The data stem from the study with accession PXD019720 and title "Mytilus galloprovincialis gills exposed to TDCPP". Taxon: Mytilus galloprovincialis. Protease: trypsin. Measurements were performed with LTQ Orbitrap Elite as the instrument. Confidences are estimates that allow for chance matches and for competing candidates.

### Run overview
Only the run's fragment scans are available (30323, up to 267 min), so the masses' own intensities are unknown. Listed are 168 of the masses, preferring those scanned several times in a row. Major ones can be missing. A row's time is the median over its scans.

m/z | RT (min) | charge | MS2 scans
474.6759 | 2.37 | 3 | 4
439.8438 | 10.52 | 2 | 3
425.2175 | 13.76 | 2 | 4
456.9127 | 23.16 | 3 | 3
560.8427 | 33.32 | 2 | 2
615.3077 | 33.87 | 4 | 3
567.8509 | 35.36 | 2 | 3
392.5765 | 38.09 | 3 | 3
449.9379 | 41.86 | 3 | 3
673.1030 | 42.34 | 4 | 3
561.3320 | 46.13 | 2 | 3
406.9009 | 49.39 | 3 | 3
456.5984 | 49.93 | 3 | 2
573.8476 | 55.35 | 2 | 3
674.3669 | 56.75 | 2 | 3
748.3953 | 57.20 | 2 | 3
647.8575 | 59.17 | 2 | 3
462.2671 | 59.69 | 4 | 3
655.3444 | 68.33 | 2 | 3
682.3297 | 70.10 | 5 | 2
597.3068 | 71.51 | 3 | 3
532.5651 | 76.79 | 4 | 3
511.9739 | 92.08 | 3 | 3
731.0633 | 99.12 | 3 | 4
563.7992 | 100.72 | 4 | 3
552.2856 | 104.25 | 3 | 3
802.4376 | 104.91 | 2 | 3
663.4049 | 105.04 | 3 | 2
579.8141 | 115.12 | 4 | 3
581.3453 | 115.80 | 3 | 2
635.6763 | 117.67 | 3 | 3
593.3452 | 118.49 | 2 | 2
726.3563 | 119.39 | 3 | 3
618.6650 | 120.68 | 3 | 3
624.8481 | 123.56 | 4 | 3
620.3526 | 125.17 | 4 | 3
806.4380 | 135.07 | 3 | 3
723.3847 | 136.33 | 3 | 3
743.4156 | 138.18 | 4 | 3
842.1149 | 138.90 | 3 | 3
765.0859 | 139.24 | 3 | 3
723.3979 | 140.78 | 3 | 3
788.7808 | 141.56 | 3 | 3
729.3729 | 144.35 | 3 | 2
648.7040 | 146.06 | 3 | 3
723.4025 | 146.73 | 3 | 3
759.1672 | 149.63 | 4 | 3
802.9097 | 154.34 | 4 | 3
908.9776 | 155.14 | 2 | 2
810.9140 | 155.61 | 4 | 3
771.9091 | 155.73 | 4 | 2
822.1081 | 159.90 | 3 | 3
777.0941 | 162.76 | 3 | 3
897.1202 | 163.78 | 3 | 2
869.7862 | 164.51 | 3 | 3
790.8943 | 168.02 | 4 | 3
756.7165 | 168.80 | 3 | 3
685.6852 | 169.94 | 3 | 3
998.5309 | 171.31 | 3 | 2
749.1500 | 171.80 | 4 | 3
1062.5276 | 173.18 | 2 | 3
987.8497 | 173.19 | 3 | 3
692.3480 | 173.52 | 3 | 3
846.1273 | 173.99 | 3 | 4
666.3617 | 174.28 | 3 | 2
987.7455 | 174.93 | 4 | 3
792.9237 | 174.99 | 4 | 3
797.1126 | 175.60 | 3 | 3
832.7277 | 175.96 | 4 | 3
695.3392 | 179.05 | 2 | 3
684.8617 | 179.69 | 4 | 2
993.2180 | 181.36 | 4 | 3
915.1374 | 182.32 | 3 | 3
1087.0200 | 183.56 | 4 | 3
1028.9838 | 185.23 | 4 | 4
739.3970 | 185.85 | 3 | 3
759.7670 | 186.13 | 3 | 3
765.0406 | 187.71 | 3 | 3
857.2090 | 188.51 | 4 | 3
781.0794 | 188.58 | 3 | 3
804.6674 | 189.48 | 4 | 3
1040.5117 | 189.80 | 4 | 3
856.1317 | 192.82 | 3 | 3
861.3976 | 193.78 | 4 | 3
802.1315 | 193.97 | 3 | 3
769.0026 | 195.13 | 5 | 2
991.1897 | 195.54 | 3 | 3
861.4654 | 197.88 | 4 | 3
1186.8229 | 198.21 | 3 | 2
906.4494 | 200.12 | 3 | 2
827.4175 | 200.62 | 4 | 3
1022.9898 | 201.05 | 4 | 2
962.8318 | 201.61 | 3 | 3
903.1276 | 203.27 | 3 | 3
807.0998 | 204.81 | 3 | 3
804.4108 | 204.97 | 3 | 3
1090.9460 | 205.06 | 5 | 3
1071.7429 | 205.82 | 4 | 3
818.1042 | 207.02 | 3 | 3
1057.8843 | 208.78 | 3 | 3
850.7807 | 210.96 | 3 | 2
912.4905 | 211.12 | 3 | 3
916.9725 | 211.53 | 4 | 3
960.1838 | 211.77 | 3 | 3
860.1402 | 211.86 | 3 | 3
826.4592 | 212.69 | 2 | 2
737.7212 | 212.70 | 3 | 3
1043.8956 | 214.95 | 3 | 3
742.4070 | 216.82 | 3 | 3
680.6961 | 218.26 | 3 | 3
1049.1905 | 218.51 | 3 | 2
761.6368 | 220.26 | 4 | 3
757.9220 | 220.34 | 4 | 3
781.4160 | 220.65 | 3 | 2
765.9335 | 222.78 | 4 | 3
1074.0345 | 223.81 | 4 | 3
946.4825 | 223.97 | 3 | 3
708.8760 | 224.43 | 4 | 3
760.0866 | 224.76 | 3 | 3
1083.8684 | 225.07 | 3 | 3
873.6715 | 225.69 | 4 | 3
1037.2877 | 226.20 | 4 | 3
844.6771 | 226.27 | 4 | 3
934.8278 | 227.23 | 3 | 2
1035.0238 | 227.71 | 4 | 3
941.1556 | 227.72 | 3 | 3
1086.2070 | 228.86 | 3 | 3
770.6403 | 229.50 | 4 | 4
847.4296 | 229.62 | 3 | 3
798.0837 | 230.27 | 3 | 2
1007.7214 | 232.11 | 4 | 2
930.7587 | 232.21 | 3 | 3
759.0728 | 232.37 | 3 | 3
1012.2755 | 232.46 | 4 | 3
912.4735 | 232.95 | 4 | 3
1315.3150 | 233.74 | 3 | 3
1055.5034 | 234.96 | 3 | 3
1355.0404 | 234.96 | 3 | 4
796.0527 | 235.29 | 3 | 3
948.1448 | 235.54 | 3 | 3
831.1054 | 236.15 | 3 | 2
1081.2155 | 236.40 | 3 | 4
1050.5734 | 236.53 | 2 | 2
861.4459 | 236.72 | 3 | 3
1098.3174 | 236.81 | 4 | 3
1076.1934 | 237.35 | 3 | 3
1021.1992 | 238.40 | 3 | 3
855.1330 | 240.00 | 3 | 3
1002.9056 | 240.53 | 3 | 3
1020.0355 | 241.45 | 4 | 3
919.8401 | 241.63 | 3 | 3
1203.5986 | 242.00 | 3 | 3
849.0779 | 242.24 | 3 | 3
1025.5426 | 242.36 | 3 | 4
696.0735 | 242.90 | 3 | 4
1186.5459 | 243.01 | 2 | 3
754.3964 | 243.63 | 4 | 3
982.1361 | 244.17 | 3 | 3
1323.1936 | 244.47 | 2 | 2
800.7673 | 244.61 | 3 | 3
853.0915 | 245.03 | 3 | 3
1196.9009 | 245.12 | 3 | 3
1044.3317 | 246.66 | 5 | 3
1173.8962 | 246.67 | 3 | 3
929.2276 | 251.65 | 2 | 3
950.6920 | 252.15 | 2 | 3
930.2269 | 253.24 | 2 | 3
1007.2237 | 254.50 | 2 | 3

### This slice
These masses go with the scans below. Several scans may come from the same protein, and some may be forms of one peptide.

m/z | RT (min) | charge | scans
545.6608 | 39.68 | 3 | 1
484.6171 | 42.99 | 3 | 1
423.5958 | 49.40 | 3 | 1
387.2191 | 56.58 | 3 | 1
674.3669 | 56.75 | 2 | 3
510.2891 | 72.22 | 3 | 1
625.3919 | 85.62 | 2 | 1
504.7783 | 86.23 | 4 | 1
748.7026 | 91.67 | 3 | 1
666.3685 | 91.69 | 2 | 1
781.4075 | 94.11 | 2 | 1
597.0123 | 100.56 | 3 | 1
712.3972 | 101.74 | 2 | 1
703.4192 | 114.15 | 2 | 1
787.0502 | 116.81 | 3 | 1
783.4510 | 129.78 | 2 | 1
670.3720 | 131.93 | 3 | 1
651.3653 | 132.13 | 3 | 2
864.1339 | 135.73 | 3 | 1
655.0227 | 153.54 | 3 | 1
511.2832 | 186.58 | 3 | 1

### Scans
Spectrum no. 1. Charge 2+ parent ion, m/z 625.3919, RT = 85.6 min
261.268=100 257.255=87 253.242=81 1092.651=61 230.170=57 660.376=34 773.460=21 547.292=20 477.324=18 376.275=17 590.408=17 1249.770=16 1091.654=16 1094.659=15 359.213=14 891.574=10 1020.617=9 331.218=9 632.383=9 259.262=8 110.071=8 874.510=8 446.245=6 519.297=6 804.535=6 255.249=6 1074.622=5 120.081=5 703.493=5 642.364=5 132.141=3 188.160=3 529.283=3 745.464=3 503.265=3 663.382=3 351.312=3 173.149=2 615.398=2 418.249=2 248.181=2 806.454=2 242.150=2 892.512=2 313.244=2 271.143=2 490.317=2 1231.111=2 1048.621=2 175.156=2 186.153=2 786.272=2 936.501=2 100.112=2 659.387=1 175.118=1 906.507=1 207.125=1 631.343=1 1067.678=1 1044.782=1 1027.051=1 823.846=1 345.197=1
Suggested sequence: [TMT6plex]-ESTIITK[TMT6plex]
Confidence: probable, 90%
Close rivals: none
Explained peaks: y(1) +K[TMT6plex] = 376.275 | y(2) +T = 477.324 | y(3) +I = 590.408 | y(4) +I = 703.493 | y(5) +T = 804.535 | y(6) +S = 891.574 | b(1) +[TMT6plex]-E = 359.213 | b(2) +S = 446.245 | b(3) +T = 547.292 | b(4) +I = 660.376 | b(5) +I = 773.460 | b(6) +T = 874.510 | b(3)-H2O = 529.283 | b(4)-H2O = 642.364 | a(1) = 331.218 | a(2) = 418.249 | a(3) = 519.297 | a(4) = 632.383 | a(5) = 745.464 | prec = 1249.770 | tag ion = 230.170

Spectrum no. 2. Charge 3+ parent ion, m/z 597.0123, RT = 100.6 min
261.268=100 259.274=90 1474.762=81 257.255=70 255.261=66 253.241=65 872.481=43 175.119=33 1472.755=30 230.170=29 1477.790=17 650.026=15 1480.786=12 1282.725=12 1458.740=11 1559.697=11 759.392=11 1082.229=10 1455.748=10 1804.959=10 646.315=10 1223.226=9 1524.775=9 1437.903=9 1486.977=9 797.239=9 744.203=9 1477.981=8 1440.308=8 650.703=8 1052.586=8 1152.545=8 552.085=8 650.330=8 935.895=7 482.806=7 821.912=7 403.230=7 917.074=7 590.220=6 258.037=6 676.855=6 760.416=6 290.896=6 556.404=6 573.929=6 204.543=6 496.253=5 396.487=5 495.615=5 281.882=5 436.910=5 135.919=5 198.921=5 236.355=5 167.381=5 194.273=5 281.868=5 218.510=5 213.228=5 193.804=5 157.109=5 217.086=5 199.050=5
Suggested sequence: [TMT6plex]-GASK[TMT6plex]DILNEVER
Confidence: probable, 90%
Close rivals: none
Explained peaks: y(1) +R = 175.119 | y(3) +VE = 403.230 | y(5) +NE = 646.315 | y(6) +L = 759.392 | y(7) +I = 872.481 | y(1)-H2O = 157.109 | tag ion = 230.170

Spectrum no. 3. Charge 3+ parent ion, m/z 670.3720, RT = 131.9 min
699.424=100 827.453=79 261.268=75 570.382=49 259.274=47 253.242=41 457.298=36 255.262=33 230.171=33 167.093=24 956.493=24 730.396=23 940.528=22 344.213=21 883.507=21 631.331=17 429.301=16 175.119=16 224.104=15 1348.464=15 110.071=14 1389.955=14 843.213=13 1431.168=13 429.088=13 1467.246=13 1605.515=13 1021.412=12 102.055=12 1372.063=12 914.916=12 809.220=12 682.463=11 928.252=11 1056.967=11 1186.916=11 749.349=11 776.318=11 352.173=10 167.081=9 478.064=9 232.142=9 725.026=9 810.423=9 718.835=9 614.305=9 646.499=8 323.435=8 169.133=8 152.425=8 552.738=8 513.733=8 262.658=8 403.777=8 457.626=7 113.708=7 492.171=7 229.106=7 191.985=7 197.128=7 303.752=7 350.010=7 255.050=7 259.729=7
Suggested sequence: [TMT6plex]-NLLEPSGLEPVYVH[Carbamidomethyl]R
Confidence: favoured, 75%
Close rivals: none
Explained peaks: y(1) +R = 175.119 | y(4) +YVH[Carbamidomethyl] = 631.331 | y(5) +V = 730.396 | y(6) +P = 827.453 | y(7) +E = 956.493 | b(1) +[TMT6plex]-N = 344.213 | b(2) +L = 457.298 | b(3) +L = 570.382 | b(4) +E = 699.424 | b(6) +PS = 883.507 | b(7) +G = 940.528 | y(2)-NH3 = 352.173 | y(4)-NH3 = 614.305 | y(6)-NH3 = 810.423 | a(2) = 429.301 | int. PV-CO = 169.133 | int. PV = 197.128 | imm. E = 102.055 | imm. H = 110.071 | tag ion = 230.171

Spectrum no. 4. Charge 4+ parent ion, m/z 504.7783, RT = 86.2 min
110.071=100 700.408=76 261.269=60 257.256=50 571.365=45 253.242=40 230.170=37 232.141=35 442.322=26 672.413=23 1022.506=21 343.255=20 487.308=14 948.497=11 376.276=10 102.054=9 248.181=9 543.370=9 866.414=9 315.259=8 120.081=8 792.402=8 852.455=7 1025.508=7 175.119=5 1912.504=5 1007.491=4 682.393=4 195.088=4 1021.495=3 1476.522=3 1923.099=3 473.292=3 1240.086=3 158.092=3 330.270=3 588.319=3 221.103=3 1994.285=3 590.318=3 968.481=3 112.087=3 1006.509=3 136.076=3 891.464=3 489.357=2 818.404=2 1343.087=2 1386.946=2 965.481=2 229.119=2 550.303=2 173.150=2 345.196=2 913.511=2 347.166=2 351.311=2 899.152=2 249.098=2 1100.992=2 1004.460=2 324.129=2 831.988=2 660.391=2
Suggested sequence: [TMT6plex]-IVEEHGVGFDK[TMT6plex]DGR
Confidence: secure, 99%
Close rivals: none
Explained peaks: y(1) +R = 175.119 | y(2) +G = 232.141 | y(3) +D = 347.166 | y(9) 2+ = 590.318 | b(1) +[TMT6plex]-I = 343.255 | b(2) +V = 442.322 | b(3) +E = 571.365 | b(4) +E = 700.408 | y(1)-NH3 = 158.092 | y(7)-NH3 = 1006.509 | b(4)-H2O = 682.393 | a(1) = 315.259 | a(3) = 543.370 | a(4) = 672.413 | int. HG = 195.088 | int. VE = 229.119 | int. EHG = 324.129 | int. DK[TMT6plex] = 473.292 | int. DK[TMT6plex]D = 588.319 | imm. E = 102.054 | imm. H = 110.071 | imm. R-NH3 = 112.087 | imm. F = 120.081 | tag ion = 230.170

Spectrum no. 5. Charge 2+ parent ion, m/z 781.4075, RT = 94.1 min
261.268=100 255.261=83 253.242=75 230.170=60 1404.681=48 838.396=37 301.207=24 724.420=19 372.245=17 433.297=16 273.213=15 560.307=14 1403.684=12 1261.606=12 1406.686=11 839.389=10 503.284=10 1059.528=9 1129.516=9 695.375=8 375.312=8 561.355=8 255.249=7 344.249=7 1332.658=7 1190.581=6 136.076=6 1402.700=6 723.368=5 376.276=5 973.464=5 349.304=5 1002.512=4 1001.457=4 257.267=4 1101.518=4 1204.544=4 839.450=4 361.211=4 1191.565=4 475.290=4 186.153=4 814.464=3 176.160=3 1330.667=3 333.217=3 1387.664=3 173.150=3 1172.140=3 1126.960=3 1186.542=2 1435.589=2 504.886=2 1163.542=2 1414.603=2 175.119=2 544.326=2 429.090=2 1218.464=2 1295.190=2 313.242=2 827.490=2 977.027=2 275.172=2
Suggested sequence: [TMT6plex]-AAMGYDYQGK[TMT6plex]
Confidence: secure, 99%
Close rivals: none
Explained peaks: y(1) +K[TMT6plex] = 376.276 | y(2) +G = 433.297 | y(3) +Q = 561.355 | y(4) +Y = 724.420 | y(5) +D = 839.450 | y(6) +Y = 1002.512 | y(7) +G = 1059.528 | y(8) +M = 1190.581 | y(9) +A = 1261.606 | b(1) +[TMT6plex]-A = 301.207 | b(2) +A = 372.245 | b(3) +M = 503.284 | b(4) +G = 560.307 | b(5) +Y = 723.368 | b(6) +D = 838.396 | b(7) +Y = 1001.457 | b(8) +Q = 1129.516 | b(9) +G = 1186.542 | y(3)-NH3 = 544.326 | a(1) = 273.213 | a(2) = 344.249 | a(3) = 475.290 | a(5) = 695.375 | a(7) = 973.464 | a(8) = 1101.518 | imm. Y = 136.076 | tag ion = 230.170

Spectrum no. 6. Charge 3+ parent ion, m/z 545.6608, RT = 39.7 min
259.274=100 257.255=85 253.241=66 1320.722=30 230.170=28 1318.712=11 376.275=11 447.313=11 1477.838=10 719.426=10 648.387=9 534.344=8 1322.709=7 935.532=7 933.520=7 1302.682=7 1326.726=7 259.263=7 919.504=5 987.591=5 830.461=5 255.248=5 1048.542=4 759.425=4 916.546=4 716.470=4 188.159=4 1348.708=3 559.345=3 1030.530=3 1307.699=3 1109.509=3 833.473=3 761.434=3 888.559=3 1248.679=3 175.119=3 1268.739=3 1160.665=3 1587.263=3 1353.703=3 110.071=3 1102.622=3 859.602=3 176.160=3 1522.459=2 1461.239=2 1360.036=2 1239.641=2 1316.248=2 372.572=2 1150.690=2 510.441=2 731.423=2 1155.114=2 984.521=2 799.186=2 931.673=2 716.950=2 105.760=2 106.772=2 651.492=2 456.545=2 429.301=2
Suggested sequence: [TMT6plex]-K[TMT6plex]EAEANSAK[TMT6plex]
Confidence: probable, 90%
Close rivals: none
Explained peaks: y(1) +K[TMT6plex] = 376.275 | y(2) +A = 447.313 | y(3) +S = 534.344 | y(4) +N = 648.387 | y(5) +A = 719.426 | y(7) +AE = 919.504 | y(8) +E = 1048.542 | b(2) +[TMT6plex]-K[TMT6plex]E = 716.470 | b(4) +AE = 916.546 | b(5) +A = 987.591 | y(2)-H2O = 429.301 | y(6)-H2O = 830.461 | y(8)-H2O = 1030.530 | a(4) = 888.559 | tag ion = 230.170

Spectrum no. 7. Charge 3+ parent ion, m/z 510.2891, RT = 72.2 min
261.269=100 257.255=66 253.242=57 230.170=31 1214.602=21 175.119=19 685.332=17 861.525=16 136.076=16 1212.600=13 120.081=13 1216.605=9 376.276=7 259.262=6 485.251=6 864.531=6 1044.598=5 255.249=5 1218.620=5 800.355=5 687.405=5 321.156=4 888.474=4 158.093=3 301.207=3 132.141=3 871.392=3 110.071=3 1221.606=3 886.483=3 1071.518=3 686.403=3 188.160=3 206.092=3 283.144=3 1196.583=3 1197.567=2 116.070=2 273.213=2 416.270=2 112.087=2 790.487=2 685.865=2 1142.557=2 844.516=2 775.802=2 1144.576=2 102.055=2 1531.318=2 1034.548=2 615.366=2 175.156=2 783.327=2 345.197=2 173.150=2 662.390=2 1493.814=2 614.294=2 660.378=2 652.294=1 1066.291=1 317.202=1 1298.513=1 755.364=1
Suggested sequence: [TMT6plex]-AK[TMT6plex]ADAEFYR
Confidence: secure, 99%
Close rivals: none
Explained peaks: y(1) +R = 175.119 | y(3) +FY = 485.251 | y(4) +E = 614.294 | y(5) +A = 685.332 | y(6) +D = 800.355 | y(7) +A = 871.392 | b(1) +[TMT6plex]-A = 301.207 | b(4) +K[TMT6plex]AD = 844.516 | b(6) +AE = 1044.598 | y(1)-NH3 = 158.093 | y(2)-NH3 = 321.156 | y(6)-NH3 = 783.327 | a(1) = 273.213 | imm. E = 102.055 | imm. R-NH3 = 112.087 | imm. F = 120.081 | imm. Y = 136.076 | tag ion = 230.170

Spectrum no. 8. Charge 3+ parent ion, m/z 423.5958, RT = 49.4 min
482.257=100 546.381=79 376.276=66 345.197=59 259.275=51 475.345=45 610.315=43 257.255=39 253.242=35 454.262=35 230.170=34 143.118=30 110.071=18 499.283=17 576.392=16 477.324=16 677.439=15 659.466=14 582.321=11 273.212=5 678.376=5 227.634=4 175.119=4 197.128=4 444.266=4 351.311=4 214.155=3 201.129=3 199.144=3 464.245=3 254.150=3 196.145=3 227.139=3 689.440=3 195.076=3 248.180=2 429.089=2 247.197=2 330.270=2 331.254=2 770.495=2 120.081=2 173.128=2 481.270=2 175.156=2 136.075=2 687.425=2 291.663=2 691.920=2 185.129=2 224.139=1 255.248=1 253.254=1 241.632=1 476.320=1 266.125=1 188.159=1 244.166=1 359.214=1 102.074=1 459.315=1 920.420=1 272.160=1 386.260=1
Suggested sequence: [TMT6plex]-DHQIAVK[TMT6plex]
Confidence: secure, 99%
Close rivals: none
Explained peaks: y(1) +K[TMT6plex] = 376.276 | y(2) +V = 475.345 | y(3) +A = 546.381 | y(4) +I = 659.466 | b(1) +[TMT6plex]-D = 345.197 | b(2) +H = 482.257 | b(2) 2+ = 241.632 | b(3) +Q = 610.315 | y(5)-NH3 = 770.495 | b(2)-H2O = 464.245 | a(2) = 454.262 | a(3) = 582.321 | int. IA = 185.129 | int. HQ = 266.125 | imm. H = 110.071 | tag ion = 230.170

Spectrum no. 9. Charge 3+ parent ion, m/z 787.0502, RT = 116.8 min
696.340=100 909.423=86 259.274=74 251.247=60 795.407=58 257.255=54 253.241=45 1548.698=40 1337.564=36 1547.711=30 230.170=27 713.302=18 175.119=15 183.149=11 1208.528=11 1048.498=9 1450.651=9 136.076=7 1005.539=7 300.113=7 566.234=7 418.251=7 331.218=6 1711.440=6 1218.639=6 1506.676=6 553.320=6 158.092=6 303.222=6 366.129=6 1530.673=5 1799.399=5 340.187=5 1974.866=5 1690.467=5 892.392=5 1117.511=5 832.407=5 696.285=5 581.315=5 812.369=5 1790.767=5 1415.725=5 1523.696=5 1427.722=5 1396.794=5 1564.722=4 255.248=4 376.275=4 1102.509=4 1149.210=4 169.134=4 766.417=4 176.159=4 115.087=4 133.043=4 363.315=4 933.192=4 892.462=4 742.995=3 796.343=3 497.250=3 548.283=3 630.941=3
Suggested sequence: [TMT6plex]-TSYDVPIEC[Carbamidomethyl]RPVFGC[Carbamidomethyl]SSR
Confidence: secure, 99%
Close rivals: none
Explained peaks: y(1) +R = 175.119 | y(5) = 566.234 | y(6) +F = 713.302 | y(7) +V = 812.369 | y(8) +P = 909.423 | y(13) = 1564.722 | y(14) 2+ +V = 832.407 | b(1) +[TMT6plex]-T = 331.218 | b(2) +S = 418.251 | b(3) +Y = 581.315 | b(4) +D = 696.340 | b(5) +V = 795.407 | b(6) +P = 892.462 | b(7) +I = 1005.539 | y(1)-NH3 = 158.092 | y(6)-NH3 = 696.285 | y(8)-NH3 = 892.392 | y(9)-NH3 = 1048.498 | y(10)-NH3 = 1208.528 | y(11)-NH3 = 1337.564 | y(12)-NH3 = 1450.651 | y(13)-NH3 = 1547.711 | a(1) = 303.222 | a(3) = 553.320 | int. PIE = 340.187 | int. SYD = 366.129 | imm. C(cam) = 133.043 | imm. Y = 136.076 | tag ion = 230.170

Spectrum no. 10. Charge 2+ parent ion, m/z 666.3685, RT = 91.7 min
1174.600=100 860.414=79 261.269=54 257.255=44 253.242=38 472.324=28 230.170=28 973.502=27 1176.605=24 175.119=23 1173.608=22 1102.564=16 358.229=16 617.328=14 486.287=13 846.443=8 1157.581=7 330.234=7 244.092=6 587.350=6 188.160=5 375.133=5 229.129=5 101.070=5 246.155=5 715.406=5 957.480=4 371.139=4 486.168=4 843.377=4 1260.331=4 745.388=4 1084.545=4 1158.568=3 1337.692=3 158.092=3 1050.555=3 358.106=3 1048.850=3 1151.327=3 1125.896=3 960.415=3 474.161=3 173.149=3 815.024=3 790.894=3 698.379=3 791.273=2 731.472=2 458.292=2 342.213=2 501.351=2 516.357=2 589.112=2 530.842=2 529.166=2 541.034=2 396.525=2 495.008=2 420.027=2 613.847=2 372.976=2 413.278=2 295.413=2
Suggested sequence: [TMT6plex]-QQMQDIIAR
Confidence: secure, 99%
Close rivals: none
Explained peaks: y(1) +R = 175.119 | y(2) +A = 246.155 | y(4) +II = 472.324 | y(5) +D = 587.350 | y(6) +Q = 715.406 | y(7) +M = 846.443 | b(1) +[TMT6plex]-Q = 358.229 | b(2) +Q = 486.287 | b(3) +M = 617.328 | b(4) +Q = 745.388 | b(5) +D = 860.414 | b(6) +I = 973.502 | y(1)-NH3 = 158.092 | y(2)-NH3 = 229.129 | y(3)-NH3 = 342.213 | y(6)-NH3 = 698.379 | y(8)-NH3 = 957.480 | b(5)-NH3 = 843.377 | a(1) = 330.234 | a(2) = 458.292 | int. MQD = 375.133 | imm. Q = 101.070 | tag ion = 230.170

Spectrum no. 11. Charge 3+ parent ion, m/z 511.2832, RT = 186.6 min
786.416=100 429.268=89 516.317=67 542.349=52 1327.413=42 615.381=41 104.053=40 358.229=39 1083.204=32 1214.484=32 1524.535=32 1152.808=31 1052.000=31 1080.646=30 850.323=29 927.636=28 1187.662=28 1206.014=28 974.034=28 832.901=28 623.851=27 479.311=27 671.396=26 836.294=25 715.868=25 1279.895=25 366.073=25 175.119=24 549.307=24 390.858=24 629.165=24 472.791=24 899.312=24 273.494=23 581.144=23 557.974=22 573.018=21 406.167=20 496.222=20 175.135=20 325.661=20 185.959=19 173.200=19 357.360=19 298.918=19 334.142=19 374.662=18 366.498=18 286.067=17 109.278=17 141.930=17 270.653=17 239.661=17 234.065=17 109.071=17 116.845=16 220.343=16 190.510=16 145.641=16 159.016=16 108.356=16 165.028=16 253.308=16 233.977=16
Suggested sequence: [TMT6plex]-QALEDMVDILR
Confidence: secure, 99%
Close rivals: none
Explained peaks: y(1) +R = 175.119 | y(4) +DIL = 516.317 | y(5) +V = 615.381 | b(1) +[TMT6plex]-Q = 358.229 | b(2) +A = 429.268 | b(3) +L = 542.349 | b(4) +E = 671.396 | b(5) +D = 786.416 | imm. M = 104.053

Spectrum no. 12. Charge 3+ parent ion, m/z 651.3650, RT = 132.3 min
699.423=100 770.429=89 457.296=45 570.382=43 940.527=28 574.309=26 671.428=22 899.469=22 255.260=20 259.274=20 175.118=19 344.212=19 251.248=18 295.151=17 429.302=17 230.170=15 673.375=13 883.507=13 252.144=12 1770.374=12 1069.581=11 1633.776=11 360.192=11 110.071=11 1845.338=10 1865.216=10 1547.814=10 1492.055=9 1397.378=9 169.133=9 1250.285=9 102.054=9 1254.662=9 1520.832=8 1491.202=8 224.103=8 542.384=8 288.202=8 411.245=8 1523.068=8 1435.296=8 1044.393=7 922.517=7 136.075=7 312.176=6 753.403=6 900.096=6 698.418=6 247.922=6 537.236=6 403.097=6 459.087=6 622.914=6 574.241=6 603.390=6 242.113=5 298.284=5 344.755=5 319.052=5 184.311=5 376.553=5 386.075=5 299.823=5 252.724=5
Suggested sequence: [TMT6plex]-NLLEPSGLEPVYVHR
Confidence: secure, 99%
Close rivals: none
Explained peaks: y(1) +R = 175.118 | y(2) +H = 312.176 | y(3) +V = 411.245 | y(4) +Y = 574.309 | y(5) +V = 673.375 | y(6) +P = 770.429 | y(7) +E = 899.469 | y(9) +GL = 1069.581 | b(1) +[TMT6plex]-N = 344.212 | b(2) +L = 457.296 | b(3) +L = 570.382 | b(4) +E = 699.423 | b(6) +PS = 883.507 | b(7) +G = 940.527 | y(2)-NH3 = 295.151 | y(6)-NH3 = 753.403 | b(7)-H2O = 922.517 | a(2) = 429.302 | a(3) = 542.384 | a(4) = 671.428 | int. PSG-H2O = 224.103 | int. PSG = 242.113 | int. PVY = 360.192 | imm. E = 102.054 | imm. H = 110.071 | imm. Y = 136.075 | tag ion = 230.170

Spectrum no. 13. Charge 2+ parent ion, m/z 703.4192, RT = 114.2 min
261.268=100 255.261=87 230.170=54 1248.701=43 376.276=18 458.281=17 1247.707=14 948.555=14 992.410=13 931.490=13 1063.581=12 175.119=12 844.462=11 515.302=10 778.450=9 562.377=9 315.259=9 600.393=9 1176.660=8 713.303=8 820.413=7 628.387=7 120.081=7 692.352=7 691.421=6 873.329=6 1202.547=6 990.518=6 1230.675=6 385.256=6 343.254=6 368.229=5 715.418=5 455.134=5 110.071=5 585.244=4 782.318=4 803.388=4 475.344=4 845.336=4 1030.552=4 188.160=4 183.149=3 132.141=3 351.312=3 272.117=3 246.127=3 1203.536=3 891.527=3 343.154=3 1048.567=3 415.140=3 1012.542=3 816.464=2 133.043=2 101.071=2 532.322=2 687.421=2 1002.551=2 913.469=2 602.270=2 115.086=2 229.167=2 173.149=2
Suggested sequence: [TMT6plex]-IDGLSESVK[TMT6plex]
Confidence: secure, 99%
Close rivals: none
Explained peaks: y(1) +K[TMT6plex] = 376.276 | y(2) +V = 475.344 | y(3) +S = 562.377 | y(4) +E = 691.421 | y(5) +S = 778.450 | y(6) +L = 891.527 | y(7) +G = 948.555 | y(8) +D = 1063.581 | b(1) +[TMT6plex]-I = 343.254 | b(2) +D = 458.281 | b(3) +G = 515.302 | b(4) +L = 628.387 | b(5) +S = 715.418 | b(6) +E = 844.462 | b(7) +S = 931.490 | b(8) +V = 1030.552 | b(8)-H2O = 1012.542 | a(1) = 315.259 | a(4) = 600.393 | a(5) = 687.421 | a(6) = 816.464 | tag ion = 230.170

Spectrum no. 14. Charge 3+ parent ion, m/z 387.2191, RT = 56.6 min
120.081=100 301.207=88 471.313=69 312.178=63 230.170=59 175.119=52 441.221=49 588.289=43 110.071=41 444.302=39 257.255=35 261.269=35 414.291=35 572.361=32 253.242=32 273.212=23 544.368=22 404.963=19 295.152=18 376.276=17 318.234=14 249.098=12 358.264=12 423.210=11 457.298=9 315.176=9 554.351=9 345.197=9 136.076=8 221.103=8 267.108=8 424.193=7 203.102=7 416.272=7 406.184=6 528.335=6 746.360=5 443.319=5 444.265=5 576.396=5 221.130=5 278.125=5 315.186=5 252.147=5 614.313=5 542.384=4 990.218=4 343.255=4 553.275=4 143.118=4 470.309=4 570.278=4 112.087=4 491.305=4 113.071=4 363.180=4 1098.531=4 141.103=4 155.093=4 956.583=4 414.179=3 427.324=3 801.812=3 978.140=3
Suggested sequence: [TMT6plex]-AIGTFEHR
Confidence: secure, 99%
Close rivals: none
Explained peaks: y(1) +R = 175.119 | y(2) +H = 312.178 | y(3) +E = 441.221 | y(4) +F = 588.289 | y(6) +GT = 746.360 | b(1) +[TMT6plex]-A = 301.207 | b(2) +I = 414.291 | b(3) +G = 471.313 | b(4) +T = 572.361 | y(2)-NH3 = 295.152 | y(3)-H2O = 423.210 | y(3)-NH3 = 424.193 | y(4)-H2O = 570.278 | b(4)-H2O = 554.351 | a(1) = 273.212 | a(3) = 443.319 | a(4) = 544.368 | int. EH-H2O = 249.098 | int. EH = 267.108 | int. FEH = 414.179 | imm. H = 110.071 | imm. R-NH3 = 112.087 | imm. F = 120.081 | tag ion = 230.170

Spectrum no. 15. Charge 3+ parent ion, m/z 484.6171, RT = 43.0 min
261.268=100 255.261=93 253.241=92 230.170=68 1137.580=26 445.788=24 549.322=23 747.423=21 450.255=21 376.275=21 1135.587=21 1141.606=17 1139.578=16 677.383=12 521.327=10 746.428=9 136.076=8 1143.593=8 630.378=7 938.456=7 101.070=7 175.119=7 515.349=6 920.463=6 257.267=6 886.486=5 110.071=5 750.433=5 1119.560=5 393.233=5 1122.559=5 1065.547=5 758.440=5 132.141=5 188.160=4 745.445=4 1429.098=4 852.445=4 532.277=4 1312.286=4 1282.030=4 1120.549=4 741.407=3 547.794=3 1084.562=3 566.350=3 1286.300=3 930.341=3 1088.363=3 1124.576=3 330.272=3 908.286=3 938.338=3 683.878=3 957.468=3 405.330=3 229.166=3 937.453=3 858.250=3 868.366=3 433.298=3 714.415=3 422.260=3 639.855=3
Suggested sequence: [TMT6plex]-YGVQQDRK[TMT6plex]
Confidence: secure, 99%
Close rivals: none
Explained peaks: y(1) +K[TMT6plex] = 376.275 | b(1) +[TMT6plex]-Y = 393.233 | b(2) +G = 450.255 | b(3) +V = 549.322 | b(4) +Q = 677.383 | b(6) +QD = 920.463 | y(2)-NH3 = 515.349 | y(3)-NH3 = 630.378 | y(4)-NH3 = 758.440 | y(5)-NH3 = 886.486 | a(2) = 422.260 | a(3) = 521.327 | imm. Q = 101.070 | imm. Y = 136.076 | tag ion = 230.170

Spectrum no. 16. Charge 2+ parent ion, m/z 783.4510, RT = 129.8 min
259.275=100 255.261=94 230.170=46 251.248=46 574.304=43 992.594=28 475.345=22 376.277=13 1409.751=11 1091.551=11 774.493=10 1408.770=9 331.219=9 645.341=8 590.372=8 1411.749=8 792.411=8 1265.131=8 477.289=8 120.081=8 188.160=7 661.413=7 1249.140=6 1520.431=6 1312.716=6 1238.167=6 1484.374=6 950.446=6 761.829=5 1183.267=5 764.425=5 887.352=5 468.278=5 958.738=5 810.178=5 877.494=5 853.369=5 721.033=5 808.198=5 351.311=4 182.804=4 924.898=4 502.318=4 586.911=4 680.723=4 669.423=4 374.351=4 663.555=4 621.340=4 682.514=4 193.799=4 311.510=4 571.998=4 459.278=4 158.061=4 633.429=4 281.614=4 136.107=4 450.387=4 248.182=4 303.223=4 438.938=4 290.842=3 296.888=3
Suggested sequence: [TMT6plex]-TQN[Deamidated]AFLADVK[TMT6plex]
Confidence: secure, 99%
Close rivals: none
Explained peaks: y(1) +K[TMT6plex] = 376.277 | y(2) +V = 475.345 | y(3) +D = 590.372 | y(4) +A = 661.413 | y(5) +L = 774.493 | y(7) +AF = 992.594 | b(1) +[TMT6plex]-T = 331.219 | b(2) +Q = 459.278 | b(3) +N[Deamidated] = 574.304 | b(4) +A = 645.341 | b(5) +F = 792.411 | b(8) +LAD = 1091.551 | a(1) = 303.223 | imm. F = 120.081 | tag ion = 230.170

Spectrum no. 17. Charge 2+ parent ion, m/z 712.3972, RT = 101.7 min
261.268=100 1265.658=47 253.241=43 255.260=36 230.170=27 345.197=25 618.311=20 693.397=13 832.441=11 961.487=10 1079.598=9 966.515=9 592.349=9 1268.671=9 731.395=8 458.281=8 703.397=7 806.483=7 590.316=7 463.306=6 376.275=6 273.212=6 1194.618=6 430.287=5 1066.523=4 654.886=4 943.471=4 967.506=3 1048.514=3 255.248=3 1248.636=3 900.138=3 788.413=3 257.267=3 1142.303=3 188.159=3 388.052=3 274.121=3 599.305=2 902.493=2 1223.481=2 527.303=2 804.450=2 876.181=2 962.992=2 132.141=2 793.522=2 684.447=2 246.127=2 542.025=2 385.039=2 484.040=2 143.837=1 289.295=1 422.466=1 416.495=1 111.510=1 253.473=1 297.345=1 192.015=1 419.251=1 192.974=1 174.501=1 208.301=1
Suggested sequence: [TMT6plex]-DLC[Carbamidomethyl]LTESK[TMT6plex]
Confidence: secure, 98%
Close rivals: none
Explained peaks: y(1) +K[TMT6plex] = 376.275 | y(2) +S = 463.306 | y(3) +E = 592.349 | y(4) +T = 693.397 | y(5) +L = 806.483 | y(6) +C[Carbamidomethyl] = 966.515 | y(7) +L = 1079.598 | b(1) +[TMT6plex]-D = 345.197 | b(2) +L = 458.281 | b(3) +C[Carbamidomethyl] = 618.311 | b(4) +L = 731.395 | b(5) +T = 832.441 | b(6) +E = 961.487 | b(7) +S = 1048.514 | b(6)-H2O = 943.471 | a(2) = 430.287 | a(3) = 590.316 | a(5) = 804.450 | prec-H2O 2+ = 703.397 | tag ion = 230.170

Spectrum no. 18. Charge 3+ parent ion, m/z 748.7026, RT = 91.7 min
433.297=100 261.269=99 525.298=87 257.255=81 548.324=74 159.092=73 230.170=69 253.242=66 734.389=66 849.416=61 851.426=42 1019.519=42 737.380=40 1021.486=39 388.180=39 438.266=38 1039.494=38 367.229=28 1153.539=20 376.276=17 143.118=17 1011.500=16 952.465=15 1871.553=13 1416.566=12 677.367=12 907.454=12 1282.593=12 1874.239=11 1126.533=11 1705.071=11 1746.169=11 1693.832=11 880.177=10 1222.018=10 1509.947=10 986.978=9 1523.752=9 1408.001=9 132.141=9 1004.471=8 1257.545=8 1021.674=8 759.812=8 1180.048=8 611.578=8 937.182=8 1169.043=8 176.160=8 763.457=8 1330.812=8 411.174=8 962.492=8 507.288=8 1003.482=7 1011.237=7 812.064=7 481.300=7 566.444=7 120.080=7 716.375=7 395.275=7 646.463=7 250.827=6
Suggested sequence: [TMT6plex]-HASPDNTSWGIDGEN[Deamidated]GK[TMT6plex]
Confidence: secure, 99%
Close rivals: none
Explained peaks: y(1) +K[TMT6plex] = 376.276 | y(2) +G = 433.297 | y(3) +N[Deamidated] = 548.324 | y(4) +E = 677.367 | y(5) +G = 734.389 | y(6) +D = 849.416 | y(7) +I = 962.492 | y(8) +G = 1019.519 | b(1) +[TMT6plex]-H = 367.229 | b(2) +A = 438.266 | b(3) +S = 525.298 | b(5) +PD = 737.380 | b(6) +N = 851.426 | b(7) +T = 952.465 | b(8) +S = 1039.494 | b(10) +WG = 1282.593 | y(5)-H2O = 716.375 | b(3)-H2O = 507.288 | b(8)-H2O = 1021.486 | a(8) = 1011.500 | imm. W = 159.092 | tag ion = 230.170

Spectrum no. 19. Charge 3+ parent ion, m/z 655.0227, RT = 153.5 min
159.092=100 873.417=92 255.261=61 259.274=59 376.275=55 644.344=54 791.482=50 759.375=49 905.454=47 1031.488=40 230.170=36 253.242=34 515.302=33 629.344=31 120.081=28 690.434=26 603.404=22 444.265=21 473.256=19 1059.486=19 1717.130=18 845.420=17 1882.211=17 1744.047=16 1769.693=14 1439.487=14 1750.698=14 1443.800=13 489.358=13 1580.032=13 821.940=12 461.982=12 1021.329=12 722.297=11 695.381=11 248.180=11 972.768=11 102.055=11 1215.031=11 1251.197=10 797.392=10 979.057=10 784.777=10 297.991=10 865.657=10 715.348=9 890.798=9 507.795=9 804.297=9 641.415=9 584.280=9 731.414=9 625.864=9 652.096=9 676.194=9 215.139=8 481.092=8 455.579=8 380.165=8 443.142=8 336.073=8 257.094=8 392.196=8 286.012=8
Suggested sequence: [TMT6plex]-DVAEN[Deamidated]NWITSNLK[TMT6plex]
Confidence: probable, 95%
Close rivals: none
Explained peaks: y(1) +K[TMT6plex] = 376.275 | y(2) +L = 489.358 | y(3) +N = 603.404 | y(4) +S = 690.434 | y(5) +T = 791.482 | b(2) +[TMT6plex]-DV = 444.265 | b(3) +A = 515.302 | b(4) +E = 644.344 | b(5) +N[Deamidated] = 759.375 | b(6) +N = 873.417 | b(7) +W = 1059.486 | a(6) = 845.420 | imm. E = 102.055 | imm. W = 159.092 | tag ion = 230.170

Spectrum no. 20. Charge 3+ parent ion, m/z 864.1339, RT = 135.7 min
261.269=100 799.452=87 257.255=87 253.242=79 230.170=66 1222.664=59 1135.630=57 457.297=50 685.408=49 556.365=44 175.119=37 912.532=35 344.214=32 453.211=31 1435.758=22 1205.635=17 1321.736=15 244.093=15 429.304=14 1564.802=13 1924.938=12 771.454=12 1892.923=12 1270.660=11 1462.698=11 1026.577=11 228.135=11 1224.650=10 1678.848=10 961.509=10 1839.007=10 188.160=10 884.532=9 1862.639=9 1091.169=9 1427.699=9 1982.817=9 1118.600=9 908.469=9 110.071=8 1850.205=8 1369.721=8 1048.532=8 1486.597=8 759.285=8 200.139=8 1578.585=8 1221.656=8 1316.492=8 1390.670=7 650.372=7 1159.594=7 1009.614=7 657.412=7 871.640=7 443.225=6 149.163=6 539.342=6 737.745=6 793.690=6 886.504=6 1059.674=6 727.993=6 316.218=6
Suggested sequence: [TMT6plex]-NIVENLNENVSPIK[TMT6plex]DYDR
Confidence: secure, 99%
Close rivals: none
Explained peaks: y(1) +R = 175.119 | y(3) +YD = 453.211 | y(7) = 1135.630 | y(8) +S = 1222.664 | y(9) +V = 1321.736 | y(10) +N = 1435.758 | y(11) +E = 1564.802 | y(12) +N = 1678.848 | b(1) +[TMT6plex]-N = 344.214 | b(2) +I = 457.297 | b(3) +V = 556.365 | b(4) +E = 685.408 | b(5) +N = 799.452 | b(6) +L = 912.532 | b(7) +N = 1026.577 | y(5)-NH3 = 908.469 | y(7)-NH3 = 1118.600 | y(8)-NH3 = 1205.635 | b(3)-NH3 = 539.342 | a(1) = 316.218 | a(2) = 429.304 | a(4) = 657.412 | a(5) = 771.454 | int. NL-CO = 200.139 | int. NL = 228.135 | int. EN = 244.093 | tag ion = 230.170

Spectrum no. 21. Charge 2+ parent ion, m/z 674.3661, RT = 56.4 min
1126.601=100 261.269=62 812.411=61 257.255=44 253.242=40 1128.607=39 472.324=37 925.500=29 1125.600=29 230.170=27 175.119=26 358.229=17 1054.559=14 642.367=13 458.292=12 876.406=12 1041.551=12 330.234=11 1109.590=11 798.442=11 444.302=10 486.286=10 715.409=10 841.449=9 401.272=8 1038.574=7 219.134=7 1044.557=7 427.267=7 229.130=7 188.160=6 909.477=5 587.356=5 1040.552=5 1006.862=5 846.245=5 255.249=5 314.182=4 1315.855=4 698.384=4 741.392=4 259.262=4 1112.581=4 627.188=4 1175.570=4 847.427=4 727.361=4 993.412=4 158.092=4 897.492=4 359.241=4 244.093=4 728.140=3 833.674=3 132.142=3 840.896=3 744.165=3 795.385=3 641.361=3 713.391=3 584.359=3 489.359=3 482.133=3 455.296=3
Against scan 10, the neutral mass is about 16.00 Da heavier. Shared peaks include that scan's b(1), b(2), y(1), y(4), y(5) and y(6). Shifted by that mass: scan 10's b(5) to 876.406.
Suggested sequence: [TMT6plex]-QQM[Oxidation]QDIIAR
Confidence: secure, 99%
Close rivals: none
Explained peaks: y(1) +R = 175.119 | y(3) +IA = 359.241 | y(4) +I = 472.324 | y(5) +D = 587.356 | y(6) +Q = 715.409 | b(1) +[TMT6plex]-Q = 358.229 | b(2) +Q = 486.286 | b(5) +M[Oxidation]QD = 876.406 | y(1)-NH3 = 158.092 | y(2)-NH3 = 229.130 | y(4)-NH3 = 455.296 | y(6)-NH3 = 698.384 | y(7)-CH4SO = 798.442 | b(5)-CH4SO = 812.411 | b(7)-CH4SO = 1038.574 | a(1) = 330.234 | a(2) = 458.292 | prec-CH4SO 2+ = 642.367 | tag ion = 230.170

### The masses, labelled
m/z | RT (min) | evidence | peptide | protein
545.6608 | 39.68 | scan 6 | [TMT6plex]-K[TMT6plex]EAEANSAK[TMT6plex] | Band 7 domain-containing protein (A0A8B6GGD0)
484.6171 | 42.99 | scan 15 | [TMT6plex]-YGVQQDRK[TMT6plex] | Cortactin (A0A8B6BP95)
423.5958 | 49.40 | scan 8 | [TMT6plex]-DHQIAVK[TMT6plex] | BEACH-type PH domain-containing protein (A0A8B6HF22)
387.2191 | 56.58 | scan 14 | [TMT6plex]-AIGTFEHR | Thioredoxin domain-containing protein (A0A8B6HM16)
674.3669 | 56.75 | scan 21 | [TMT6plex]-QQM[Oxidation]QDIIAR | Far upstream element-binding protein (A0A8B6FWW3)
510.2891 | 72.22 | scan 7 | [TMT6plex]-AK[TMT6plex]ADAEFYR | Band 7 domain-containing protein (A0A8B6GGD0)
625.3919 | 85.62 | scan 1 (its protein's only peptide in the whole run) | [TMT6plex]-ESTIITK[TMT6plex] | WD repeat and coiled-coil-containing protein (A0A8B6GRE2) (rests on one peptide)
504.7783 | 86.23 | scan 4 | [TMT6plex]-IVEEHGVGFDK[TMT6plex]DGR | Thioredoxin domain-containing protein (A0A8B6HM16)
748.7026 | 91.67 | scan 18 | [TMT6plex]-HASPDNTSWGIDGEN[Deamidated]GK[TMT6plex] | T-complex protein 1 subunit gamma (A0A8B6E7D7)
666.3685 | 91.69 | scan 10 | [TMT6plex]-QQMQDIIAR | Far upstream element-binding protein (A0A8B6FWW3)
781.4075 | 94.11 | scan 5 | [TMT6plex]-AAMGYDYQGK[TMT6plex] | Cortactin (A0A8B6BP95)
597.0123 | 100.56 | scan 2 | [TMT6plex]-GASK[TMT6plex]DILNEVER | T-complex protein 1 subunit gamma (A0A8B6E7D7)
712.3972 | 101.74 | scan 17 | [TMT6plex]-DLC[Carbamidomethyl]LTESK[TMT6plex] | C-type lectin domain-containing protein (A0A8B6DQ42)
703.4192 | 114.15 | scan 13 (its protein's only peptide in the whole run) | [TMT6plex]-IDGLSESVK[TMT6plex] | Uncharacterized protein (A0A3L5TQS5) (rests on one peptide)
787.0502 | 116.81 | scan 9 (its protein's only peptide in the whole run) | [TMT6plex]-TSYDVPIEC[Carbamidomethyl]RPVFGC[Carbamidomethyl]SSR | DUF19 domain-containing protein (A0A8B6EV33) (rests on one peptide)
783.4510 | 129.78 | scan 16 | [TMT6plex]-TQN[Deamidated]AFLADVK[TMT6plex] | C-type lectin domain-containing protein (A0A8B6DQ42)
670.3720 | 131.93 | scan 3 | [TMT6plex]-NLLEPSGLEPVYVH[Carbamidomethyl]R (uncertain) | Enkurin, if the peptide is right
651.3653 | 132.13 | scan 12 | [TMT6plex]-NLLEPSGLEPVYVHR | Enkurin
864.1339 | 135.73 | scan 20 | [TMT6plex]-NIVENLNENVSPIK[TMT6plex]DYDR | BEACH-type PH domain-containing protein (A0A8B6HF22)
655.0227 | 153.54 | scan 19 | [TMT6plex]-DVAEN[Deamidated]NWITSNLK[TMT6plex] | C-type lectin domain-containing protein (A0A8B6DQ42)
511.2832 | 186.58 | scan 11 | [TMT6plex]-QALEDMVDILR | T-complex protein 1 subunit gamma (A0A8B6E7D7)

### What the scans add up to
- Scans 2, 11 and 18: 3 peptides of T-complex protein 1 subunit gamma (MGAL_10B045518, A0A8B6E7D7). These scans cover residues 117-127, 368-379 and 460-476 of its 540 residues.
- Scans 4 and 14: 2 peptides of Thioredoxin domain-containing protein (MGAL_10B068796, A0A8B6HM16). These scans cover residues 175-182 and 816-829 of its 918 residues.
- Scans 5 and 15: 2 peptides of Cortactin (MGAL_10B060792, A0A8B6BP95). These scans cover residues 223-230 and 233-242 of its 723 residues.
- Scans 6 and 7: 2 peptides of Band 7 domain-containing protein (MGAL_10B043190, A0A8B6GGD0). These scans cover residues 256-264 and 267-275 of its 328 residues.
- Scans 8 and 20: 2 peptides of BEACH-type PH domain-containing protein (MGAL_10B016791, A0A8B6HF22). These scans cover residues 1263-1280 and 1712-1718 of its 1906 residues.
- Scans 16, 17 and 19: 3 peptides of C-type lectin domain-containing protein (MGAL_10B066371, A0A8B6DQ42). These scans cover residues 19-26 and 78-100 of its 184 residues.